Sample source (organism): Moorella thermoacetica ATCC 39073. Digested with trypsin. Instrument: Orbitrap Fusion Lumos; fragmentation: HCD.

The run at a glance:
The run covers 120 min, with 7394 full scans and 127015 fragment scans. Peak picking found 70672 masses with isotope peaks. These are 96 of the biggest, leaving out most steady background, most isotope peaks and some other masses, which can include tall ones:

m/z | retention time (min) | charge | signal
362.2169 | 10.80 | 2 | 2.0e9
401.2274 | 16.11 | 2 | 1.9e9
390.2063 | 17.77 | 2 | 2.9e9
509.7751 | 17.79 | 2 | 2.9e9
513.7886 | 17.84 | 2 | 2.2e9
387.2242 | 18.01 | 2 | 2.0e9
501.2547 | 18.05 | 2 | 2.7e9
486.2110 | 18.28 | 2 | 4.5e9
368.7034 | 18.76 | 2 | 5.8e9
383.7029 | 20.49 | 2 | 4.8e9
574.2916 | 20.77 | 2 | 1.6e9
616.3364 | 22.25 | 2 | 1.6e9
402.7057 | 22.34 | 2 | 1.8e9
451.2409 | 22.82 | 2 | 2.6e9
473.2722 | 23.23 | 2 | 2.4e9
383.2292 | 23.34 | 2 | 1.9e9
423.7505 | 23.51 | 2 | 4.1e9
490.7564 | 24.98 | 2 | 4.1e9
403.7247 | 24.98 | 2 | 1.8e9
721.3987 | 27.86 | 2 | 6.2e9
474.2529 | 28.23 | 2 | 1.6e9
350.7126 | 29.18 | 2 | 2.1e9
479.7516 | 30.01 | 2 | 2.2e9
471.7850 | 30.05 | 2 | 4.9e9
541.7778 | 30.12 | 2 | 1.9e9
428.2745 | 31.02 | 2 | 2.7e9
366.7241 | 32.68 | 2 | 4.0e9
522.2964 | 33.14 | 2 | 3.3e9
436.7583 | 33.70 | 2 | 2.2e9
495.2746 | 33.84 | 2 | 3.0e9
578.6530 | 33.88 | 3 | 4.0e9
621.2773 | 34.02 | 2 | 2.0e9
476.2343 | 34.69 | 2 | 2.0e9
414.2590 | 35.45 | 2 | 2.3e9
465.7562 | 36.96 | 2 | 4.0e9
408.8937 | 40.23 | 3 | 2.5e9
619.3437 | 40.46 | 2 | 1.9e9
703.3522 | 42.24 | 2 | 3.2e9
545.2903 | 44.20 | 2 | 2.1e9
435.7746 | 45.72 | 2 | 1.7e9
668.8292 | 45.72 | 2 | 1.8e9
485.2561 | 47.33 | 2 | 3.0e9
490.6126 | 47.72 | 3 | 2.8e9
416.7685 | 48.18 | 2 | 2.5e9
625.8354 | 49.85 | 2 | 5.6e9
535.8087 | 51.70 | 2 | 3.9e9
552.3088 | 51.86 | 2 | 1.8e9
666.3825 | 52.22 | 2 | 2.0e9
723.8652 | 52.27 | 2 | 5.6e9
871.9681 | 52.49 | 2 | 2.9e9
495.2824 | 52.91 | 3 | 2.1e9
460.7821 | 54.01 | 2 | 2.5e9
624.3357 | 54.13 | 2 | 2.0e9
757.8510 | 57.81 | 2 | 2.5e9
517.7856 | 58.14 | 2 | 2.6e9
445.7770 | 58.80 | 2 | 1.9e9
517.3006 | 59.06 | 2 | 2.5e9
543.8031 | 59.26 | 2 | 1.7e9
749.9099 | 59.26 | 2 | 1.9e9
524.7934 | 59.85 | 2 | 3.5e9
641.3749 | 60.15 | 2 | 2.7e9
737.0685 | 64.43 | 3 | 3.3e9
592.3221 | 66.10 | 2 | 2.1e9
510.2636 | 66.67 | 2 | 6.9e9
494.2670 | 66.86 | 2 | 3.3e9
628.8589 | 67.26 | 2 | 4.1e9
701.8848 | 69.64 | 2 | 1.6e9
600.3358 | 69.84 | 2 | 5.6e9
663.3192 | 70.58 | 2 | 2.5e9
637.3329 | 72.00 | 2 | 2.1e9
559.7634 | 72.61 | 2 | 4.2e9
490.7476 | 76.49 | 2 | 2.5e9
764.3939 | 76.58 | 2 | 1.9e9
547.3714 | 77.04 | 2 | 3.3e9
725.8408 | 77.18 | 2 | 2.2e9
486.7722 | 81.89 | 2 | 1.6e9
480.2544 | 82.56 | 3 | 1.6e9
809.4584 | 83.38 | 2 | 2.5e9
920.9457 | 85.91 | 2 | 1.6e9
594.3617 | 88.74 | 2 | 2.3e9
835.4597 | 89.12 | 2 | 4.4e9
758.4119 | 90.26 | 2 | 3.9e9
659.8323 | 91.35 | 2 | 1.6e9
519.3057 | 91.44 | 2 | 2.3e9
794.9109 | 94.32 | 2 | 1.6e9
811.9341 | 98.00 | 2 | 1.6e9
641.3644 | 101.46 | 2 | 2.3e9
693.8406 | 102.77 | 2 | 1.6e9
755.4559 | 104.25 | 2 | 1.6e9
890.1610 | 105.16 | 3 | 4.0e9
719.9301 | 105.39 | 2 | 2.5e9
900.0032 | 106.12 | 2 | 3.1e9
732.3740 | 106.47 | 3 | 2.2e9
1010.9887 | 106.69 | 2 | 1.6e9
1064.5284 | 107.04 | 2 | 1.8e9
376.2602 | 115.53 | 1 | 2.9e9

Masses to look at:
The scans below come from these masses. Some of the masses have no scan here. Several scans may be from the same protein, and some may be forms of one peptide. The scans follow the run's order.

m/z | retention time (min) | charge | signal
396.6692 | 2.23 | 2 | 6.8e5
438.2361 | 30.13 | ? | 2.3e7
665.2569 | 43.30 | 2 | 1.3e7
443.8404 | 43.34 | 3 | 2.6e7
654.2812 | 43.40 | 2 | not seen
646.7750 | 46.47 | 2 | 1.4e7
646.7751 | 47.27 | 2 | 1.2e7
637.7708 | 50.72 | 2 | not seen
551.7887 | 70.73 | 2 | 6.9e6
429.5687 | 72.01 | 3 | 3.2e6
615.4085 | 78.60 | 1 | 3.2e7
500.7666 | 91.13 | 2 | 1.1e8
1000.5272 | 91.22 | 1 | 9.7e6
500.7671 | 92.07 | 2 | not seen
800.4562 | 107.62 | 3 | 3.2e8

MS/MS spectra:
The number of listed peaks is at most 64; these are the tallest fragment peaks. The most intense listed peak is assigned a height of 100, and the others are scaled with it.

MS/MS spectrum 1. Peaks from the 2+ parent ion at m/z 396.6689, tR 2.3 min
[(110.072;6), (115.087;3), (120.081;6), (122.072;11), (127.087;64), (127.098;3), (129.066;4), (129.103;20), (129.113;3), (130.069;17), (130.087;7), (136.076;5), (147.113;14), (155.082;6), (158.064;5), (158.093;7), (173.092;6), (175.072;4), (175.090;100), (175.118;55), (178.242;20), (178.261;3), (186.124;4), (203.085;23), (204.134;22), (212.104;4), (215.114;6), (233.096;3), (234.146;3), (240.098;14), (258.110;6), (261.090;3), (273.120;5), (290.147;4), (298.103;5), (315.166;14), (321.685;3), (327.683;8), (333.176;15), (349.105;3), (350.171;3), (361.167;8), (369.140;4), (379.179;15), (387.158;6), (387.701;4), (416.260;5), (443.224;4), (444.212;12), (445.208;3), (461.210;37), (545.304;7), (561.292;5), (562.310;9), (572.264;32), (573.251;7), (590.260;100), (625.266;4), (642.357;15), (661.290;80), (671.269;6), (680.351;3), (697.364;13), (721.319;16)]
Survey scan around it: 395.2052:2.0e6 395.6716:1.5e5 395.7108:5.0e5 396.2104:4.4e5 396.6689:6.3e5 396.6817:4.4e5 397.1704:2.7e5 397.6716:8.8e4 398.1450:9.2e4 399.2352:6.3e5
Ranked matches:
#1 MAEGNDR, probability 98%
Ion assignments:
129.113 immonium R
158.093 y1-NH3
175.090 a2
175.118 y1
203.085 b2
240.098 AEG-H2O internal
258.110 AEG internal
273.120 y2-NH3
290.147 y2
387.158 y3-NH3
461.210 y4
590.260 y5
661.290 y6

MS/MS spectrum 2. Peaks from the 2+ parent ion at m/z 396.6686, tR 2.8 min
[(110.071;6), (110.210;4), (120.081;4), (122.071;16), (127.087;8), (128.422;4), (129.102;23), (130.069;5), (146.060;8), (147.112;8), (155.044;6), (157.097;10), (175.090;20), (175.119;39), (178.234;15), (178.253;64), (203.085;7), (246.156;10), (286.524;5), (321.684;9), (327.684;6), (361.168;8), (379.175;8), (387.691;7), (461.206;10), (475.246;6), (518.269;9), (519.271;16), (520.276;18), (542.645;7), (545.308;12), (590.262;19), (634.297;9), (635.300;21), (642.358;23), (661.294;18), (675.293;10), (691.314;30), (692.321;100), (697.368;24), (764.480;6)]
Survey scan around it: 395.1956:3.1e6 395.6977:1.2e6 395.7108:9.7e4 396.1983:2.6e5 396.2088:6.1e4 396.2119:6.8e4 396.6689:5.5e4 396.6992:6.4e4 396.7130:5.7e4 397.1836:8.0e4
Same precursor as scan 1 and at about the same time. The peaks in common include that scan's b2, y1, y4, y5 and y6.
Ranked matches:
#1 MAEGNDR, probability 95%
Ion assignments:
175.090 a2
175.119 y1
203.085 b2
461.206 y4
590.262 y5
661.294 y6

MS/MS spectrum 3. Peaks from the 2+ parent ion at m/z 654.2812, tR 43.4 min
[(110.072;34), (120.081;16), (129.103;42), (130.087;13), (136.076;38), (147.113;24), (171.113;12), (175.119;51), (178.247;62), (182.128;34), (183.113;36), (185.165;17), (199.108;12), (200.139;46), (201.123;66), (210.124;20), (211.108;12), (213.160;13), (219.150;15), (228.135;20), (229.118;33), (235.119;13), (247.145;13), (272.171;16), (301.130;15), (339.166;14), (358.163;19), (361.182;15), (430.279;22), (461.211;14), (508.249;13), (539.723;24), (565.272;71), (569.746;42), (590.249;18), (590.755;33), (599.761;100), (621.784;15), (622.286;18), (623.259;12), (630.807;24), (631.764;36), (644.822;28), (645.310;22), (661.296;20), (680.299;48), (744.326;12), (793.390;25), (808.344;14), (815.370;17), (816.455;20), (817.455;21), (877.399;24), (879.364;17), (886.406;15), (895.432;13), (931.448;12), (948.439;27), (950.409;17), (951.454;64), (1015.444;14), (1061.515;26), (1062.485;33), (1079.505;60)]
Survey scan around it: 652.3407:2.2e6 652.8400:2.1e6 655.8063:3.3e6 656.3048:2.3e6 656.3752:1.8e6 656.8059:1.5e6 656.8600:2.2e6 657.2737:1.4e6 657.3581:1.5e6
Compared with scan 1, the neutral mass is about 515.22 Da heavier. Shared peaks include scan 1's y1, y4, y5 and y6.
Ranked matches:
#1 DIEAAM[Oxidation]AEGNDR, probability 99%
Ion assignments:
175.119 y1
201.123 a2
211.108 b2-H2O
229.118 b2
358.163 b3
461.211 y4
590.249 y5
622.286 p-CH4SO²⁺
661.296 y6
744.326 y7-CH4SO
815.370 y8-CH4SO
879.364 y8
886.406 y9-CH4SO
950.409 y9
1015.444 y10-CH4SO

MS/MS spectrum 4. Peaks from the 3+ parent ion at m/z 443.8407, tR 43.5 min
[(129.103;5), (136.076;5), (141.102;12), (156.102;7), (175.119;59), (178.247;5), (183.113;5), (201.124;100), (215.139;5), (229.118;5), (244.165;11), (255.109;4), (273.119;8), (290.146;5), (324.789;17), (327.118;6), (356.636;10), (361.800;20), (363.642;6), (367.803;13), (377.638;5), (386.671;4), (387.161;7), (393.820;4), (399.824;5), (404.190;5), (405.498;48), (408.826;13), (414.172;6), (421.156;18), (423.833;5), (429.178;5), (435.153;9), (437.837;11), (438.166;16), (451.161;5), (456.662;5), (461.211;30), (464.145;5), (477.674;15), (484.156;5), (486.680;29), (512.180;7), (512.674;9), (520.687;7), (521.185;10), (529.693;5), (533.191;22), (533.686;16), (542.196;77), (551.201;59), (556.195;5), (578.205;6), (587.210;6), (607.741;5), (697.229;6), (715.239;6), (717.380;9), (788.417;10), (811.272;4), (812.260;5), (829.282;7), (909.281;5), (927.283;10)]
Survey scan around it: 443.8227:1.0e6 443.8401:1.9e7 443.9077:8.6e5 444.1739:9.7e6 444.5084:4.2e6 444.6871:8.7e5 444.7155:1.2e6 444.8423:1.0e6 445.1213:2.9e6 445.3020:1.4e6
Compared with scan 3, the neutral mass is about 21.95 Da heavier. Shared peaks include that scan's b2, y1 and y4.
Ranked matches:
#1 DIEAAMAEGNDR with a calcium ion in place of two protons (+37.947 Da) (unlocalised), probability 90%
Ion assignments:
175.119 y1
201.124 a2
229.118 b2
273.119 y2-NH3
290.146 y2
324.789 y9³⁺
367.803 y10³⁺
387.161 y3-NH3
404.190 y3
405.498 y11³⁺
437.837 p-H2O³⁺
438.166 p-NH3³⁺
451.161 y8²⁺
461.211 y4
477.674 y9-H2O²⁺
486.680 y9²⁺
542.196 y10-H2O²⁺
551.201 y10²⁺
607.741 y11²⁺
812.260 y7-H2O

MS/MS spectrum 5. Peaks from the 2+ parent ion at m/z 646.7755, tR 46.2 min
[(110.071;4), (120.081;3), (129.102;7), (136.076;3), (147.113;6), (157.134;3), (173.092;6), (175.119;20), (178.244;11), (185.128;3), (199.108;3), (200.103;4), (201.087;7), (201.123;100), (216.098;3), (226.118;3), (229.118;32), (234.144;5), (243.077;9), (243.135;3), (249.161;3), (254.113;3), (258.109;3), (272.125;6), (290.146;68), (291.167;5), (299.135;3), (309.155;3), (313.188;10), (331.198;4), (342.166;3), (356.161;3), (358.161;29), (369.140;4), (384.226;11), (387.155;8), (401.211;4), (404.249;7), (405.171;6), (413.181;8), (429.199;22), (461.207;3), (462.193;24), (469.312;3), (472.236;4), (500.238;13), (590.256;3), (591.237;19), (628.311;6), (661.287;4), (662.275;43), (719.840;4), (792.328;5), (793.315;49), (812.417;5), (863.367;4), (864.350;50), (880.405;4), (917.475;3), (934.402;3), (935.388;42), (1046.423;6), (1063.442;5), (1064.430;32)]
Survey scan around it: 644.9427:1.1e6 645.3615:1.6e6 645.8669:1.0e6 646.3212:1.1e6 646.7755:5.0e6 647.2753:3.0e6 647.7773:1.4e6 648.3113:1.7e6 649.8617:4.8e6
Compared with scan 3, the neutral mass is about 15.01 Da lighter. Shared peaks include that scan's b2, b3 and y1. Moved by the same mass: that scan's y8 to 864.350, y9 to 935.388.
Ranked matches:
#1 DIEAAMAEGN[Deamidated]DR, probability 99%
Ion assignments:
173.092 EA-CO internal
175.119 y1
201.087 EA internal
201.123 a2
229.118 b2
243.135 IE internal
254.113 EAA-H2O internal
258.109 AEG internal
272.125 EAA internal
290.146 y2
358.161 b3
405.171 y3
429.199 b4
462.193 y4
500.238 b5
591.237 y5
662.275 y6
793.315 y7
864.350 y8
935.388 y9
1046.423 y10-H2O
1064.430 y10

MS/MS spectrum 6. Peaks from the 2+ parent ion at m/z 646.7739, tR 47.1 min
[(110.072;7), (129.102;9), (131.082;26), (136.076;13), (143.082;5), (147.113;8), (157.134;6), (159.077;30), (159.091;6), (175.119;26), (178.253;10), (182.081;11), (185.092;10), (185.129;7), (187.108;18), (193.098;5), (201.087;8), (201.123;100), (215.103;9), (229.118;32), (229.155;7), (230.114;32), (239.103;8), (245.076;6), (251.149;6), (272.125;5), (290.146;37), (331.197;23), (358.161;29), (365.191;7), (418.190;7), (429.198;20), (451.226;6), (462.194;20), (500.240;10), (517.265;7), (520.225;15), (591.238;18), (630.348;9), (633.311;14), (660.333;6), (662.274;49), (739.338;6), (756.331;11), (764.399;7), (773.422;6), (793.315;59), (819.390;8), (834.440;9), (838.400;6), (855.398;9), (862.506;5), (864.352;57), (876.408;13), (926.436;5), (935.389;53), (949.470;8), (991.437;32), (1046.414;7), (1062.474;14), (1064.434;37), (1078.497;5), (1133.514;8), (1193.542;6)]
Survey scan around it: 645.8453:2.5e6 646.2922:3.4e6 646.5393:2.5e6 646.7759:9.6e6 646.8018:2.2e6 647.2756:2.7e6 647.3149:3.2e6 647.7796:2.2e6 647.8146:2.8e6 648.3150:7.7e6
The same precursor as scan 5. The peaks in common include that scan's y2, y4, y5, y6, y7, y8, y9 and y10.
Ranked matches:
#1 DIEAAMAEGN[Deamidated]DR, probability 99%
Ion assignments:
143.082 AA internal
175.119 y1
201.087 EA internal
201.123 a2
229.118 b2
272.125 EAA internal
290.146 y2
358.161 b3
429.198 b4
462.194 y4
500.240 b5
591.238 y5
662.274 y6
793.315 y7
864.352 y8
935.389 y9
1046.414 y10-H2O
1064.434 y10

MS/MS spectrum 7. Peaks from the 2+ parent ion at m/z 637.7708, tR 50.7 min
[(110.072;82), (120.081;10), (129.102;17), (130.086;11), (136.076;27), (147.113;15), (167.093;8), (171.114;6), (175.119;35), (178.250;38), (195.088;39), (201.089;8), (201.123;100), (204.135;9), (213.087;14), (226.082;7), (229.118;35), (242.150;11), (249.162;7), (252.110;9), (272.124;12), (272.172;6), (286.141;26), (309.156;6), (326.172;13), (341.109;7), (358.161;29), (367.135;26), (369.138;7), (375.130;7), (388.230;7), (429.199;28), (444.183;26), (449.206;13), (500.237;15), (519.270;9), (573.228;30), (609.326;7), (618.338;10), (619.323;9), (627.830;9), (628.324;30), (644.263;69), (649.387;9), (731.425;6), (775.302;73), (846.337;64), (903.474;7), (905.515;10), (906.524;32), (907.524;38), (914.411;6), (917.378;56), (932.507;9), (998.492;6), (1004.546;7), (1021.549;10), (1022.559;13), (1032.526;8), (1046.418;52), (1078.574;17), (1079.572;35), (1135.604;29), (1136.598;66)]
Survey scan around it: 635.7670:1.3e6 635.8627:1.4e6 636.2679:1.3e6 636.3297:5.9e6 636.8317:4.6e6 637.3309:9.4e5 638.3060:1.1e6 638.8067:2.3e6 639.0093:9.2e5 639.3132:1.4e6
Compared with scan 6, the neutral mass is about 18.01 Da lighter. Shared peaks include scan 6's b2, b3, b4, b5 and y1. Shifted by that mass: scan 6's y4 to 444.183, y5 to 573.228, y6 to 644.263, y7 to 775.302, y8 to 846.337.
Ranked matches:
#1 DIEAAMAEGN[Ammonia-loss]DR, probability 70%
#2 another sequence or form, probability 30%
Ion assignments:
175.119 y1
201.089 EA internal
201.123 a2
229.118 b2
272.124 EAA internal
358.161 b3
429.199 b4
444.183 y4
500.237 b5
573.228 y5
644.263 y6
775.302 y7
846.337 y8
917.378 y9
1046.418 y10

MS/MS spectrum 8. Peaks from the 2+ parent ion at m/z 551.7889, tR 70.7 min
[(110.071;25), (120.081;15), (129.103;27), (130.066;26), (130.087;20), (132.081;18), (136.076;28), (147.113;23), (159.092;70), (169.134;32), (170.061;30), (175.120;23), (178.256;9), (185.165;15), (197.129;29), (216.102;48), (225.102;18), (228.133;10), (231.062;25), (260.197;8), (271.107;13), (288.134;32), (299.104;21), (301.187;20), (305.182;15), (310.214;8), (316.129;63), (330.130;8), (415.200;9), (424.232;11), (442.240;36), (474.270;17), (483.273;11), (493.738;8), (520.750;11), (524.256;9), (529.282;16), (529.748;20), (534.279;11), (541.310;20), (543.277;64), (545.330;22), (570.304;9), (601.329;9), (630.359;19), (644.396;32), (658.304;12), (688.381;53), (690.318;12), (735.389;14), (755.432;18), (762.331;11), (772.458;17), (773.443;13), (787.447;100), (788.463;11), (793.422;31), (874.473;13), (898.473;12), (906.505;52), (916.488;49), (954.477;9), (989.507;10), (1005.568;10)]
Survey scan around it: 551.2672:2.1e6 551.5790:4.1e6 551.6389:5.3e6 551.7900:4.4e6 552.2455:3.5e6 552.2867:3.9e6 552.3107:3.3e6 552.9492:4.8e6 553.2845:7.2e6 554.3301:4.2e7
Ranked matches:
#1 WEVFVHSAK, probability 99%
Ion assignments:
110.071 immonium H
120.081 immonium F
129.103 y1-H2O
130.087 y1-NH3
147.113 y1
159.092 immonium W
288.134 a2
305.182 y3
316.129 b2
415.200 b3
424.232 y4-H2O
442.240 y4
483.273 VFVH internal
541.310 y5
543.277 p-NH3²⁺
688.381 y6
787.447 y7
898.473 y8-H2O
916.488 y8

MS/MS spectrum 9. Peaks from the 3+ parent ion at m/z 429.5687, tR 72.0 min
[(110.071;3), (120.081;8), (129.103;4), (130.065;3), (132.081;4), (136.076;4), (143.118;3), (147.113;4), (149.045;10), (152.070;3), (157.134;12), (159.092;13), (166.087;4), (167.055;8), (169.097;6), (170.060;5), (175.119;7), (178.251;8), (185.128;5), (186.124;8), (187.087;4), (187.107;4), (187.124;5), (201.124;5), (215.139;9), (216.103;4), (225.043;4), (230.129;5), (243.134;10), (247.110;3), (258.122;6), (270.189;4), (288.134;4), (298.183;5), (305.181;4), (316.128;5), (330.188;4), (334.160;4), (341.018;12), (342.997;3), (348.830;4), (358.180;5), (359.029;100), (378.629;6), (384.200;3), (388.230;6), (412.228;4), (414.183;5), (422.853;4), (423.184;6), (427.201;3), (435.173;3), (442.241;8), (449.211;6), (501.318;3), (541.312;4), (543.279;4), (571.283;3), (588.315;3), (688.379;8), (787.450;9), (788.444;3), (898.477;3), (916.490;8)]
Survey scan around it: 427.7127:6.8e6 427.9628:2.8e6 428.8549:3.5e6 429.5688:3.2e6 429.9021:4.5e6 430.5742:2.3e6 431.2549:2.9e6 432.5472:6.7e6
Against scan 8, the neutral mass is about 184.12 Da heavier. The peaks in common include scan 8's y1, y3, y4, y5, y6, y7 and y8.
Ranked matches:
#1 LAWEVFVHSAK, probability 99%
Ion assignments:
110.071 immonium H
120.081 immonium F
129.103 y1-H2O
147.113 y1
157.134 a2
159.092 immonium W
185.128 b2
201.124 y2-NH3
305.181 y3
442.241 y4
541.312 y5
543.279 y9-NH3²⁺
688.379 y6
787.450 y7
898.477 y8-H2O
916.490 y8

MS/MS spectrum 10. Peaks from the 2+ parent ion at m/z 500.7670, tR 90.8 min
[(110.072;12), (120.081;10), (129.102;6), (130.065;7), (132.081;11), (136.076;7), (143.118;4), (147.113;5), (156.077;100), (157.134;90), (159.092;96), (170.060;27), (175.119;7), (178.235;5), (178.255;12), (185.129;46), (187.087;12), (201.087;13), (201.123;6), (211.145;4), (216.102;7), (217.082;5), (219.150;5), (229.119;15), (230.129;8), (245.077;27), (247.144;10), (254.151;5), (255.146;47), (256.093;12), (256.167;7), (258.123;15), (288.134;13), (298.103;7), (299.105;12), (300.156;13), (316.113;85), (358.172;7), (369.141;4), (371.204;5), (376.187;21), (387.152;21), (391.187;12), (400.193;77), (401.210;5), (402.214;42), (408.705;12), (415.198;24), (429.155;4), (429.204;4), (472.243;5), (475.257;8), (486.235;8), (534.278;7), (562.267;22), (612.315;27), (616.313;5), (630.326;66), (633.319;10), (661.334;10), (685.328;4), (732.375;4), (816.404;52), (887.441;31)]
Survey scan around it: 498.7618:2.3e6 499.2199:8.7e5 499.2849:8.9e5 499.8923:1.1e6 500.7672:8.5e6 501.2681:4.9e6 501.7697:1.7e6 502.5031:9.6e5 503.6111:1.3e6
Compared with scan 9, the neutral mass is about 286.16 Da lighter. The peaks in common include scan 9's b2. Shifted by that mass: scan 9's y4 to 156.077 (y1 here), y5 to 255.146 (y2 here), y6 to 402.214 (y3 here), y8 to 630.326 (y5 here).
Ranked matches:
#1 LAWEVFVH, probability 99%
Ion assignments:
110.072 immonium H
120.081 immonium F
156.077 y1
157.134 a2
159.092 immonium W
185.129 b2
201.123 EV-CO internal
219.150 VF-CO internal
229.119 EV internal
230.129 AW-CO internal
247.144 VF internal
255.146 y2
258.123 AW internal
371.204 b3
376.187 EVF internal
402.214 y3
408.705 y6²⁺
415.198 WEV internal
475.257 EVFV internal
486.235 AWEV internal
562.267 WEVF internal
612.315 y5-H2O
630.326 y5
816.404 y6
887.441 y7

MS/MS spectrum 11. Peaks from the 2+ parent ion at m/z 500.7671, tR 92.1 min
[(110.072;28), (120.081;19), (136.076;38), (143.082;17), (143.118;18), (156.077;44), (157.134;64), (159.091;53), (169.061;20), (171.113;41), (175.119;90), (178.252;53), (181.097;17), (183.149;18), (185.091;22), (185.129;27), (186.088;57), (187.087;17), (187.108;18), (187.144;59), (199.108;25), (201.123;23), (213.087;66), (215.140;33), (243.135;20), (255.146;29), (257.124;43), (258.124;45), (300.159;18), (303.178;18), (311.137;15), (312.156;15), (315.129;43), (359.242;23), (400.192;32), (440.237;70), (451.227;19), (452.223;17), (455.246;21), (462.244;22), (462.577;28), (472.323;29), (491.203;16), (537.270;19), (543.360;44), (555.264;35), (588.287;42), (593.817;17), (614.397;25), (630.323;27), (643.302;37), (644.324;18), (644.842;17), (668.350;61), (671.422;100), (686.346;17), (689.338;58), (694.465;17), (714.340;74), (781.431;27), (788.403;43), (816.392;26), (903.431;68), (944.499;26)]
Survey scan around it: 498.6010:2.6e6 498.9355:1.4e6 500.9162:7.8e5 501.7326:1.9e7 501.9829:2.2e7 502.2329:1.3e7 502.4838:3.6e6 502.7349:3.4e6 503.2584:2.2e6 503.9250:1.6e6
Ranked matches:
#1 LAWEVFVH, probability 45%
#2 another sequence or form, probability 55%
Ion assignments:
110.072 immonium H
120.081 immonium F
156.077 y1
157.134 a2
159.091 immonium W
185.129 b2
255.146 y2
630.323 y5
816.392 y6

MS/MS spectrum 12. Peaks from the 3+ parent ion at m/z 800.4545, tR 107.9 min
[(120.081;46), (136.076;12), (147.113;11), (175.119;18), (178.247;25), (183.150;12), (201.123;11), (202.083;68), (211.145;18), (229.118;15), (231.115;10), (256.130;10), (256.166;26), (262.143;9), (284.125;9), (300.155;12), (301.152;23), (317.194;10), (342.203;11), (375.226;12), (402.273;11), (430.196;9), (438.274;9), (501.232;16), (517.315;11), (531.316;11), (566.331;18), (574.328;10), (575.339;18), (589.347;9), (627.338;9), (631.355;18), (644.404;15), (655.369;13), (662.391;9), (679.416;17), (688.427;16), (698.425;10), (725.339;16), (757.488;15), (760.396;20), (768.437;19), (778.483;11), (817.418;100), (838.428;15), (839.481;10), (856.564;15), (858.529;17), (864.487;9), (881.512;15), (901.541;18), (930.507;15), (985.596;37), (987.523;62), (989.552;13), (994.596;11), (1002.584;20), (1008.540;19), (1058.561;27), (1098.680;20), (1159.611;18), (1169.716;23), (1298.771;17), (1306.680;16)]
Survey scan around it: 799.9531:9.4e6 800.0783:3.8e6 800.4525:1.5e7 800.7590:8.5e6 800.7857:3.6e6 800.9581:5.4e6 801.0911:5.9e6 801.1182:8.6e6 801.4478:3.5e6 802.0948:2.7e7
Ranked matches:
#1 AALLNGLDILVFTAGLGENSIAAR, probability 90%
Ion assignments:
120.081 immonium F
175.119 y1
256.166 b3
300.155 LGE internal
317.194 y3
342.203 LDI internal
517.315 y5
631.355 y6
760.396 y7
817.418 y8
864.487 b9-NH3
881.512 b9
930.507 y9
987.523 y10
994.596 b10
1058.561 y11
1159.611 y12
1306.680 y13

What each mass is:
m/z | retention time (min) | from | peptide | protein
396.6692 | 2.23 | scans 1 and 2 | MAEGNDR | ackA
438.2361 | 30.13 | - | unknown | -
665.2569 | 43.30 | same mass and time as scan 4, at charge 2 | DIEAAMAEGNDR with a calcium ion in place of two protons (+37.947 Da); the site is not settled | ackA
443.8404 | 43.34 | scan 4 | DIEAAMAEGNDR with a calcium ion in place of two protons (+37.947 Da) (unlocalised) | ackA
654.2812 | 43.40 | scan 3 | DIEAAM[Oxidation]AEGNDR | ackA
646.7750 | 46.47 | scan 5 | DIEAAMAEGN[Deamidated]DR | ackA
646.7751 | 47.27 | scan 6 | DIEAAMAEGN[Deamidated]DR | ackA
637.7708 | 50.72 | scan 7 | DIEAAMAEGN[Ammonia-loss]DR (uncertain) | ackA, if the peptide is right
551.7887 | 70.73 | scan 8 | WEVFVHSAK | ackA
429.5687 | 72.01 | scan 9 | LAWEVFVHSAK | ackA
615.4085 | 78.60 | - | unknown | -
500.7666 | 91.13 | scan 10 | LAWEVFVH | ackA
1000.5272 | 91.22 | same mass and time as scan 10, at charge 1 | LAWEVFVH | ackA
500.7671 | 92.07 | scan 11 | LAWEVFVH (only a guess) | ackA, if the peptide is right
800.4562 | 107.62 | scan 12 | AALLNGLDILVFTAGLGENSIAAR | ackA

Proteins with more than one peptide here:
- Scans 1, 2, 3, 4, 5, 6, 8, 9, 10 and 12: 6 peptides of Acetate kinase (ackA, Q2RJY3). These scans cover residues 285-296, 299-309 and 316-339 of its 397 residues. Scans 7 and 11 may belong here too.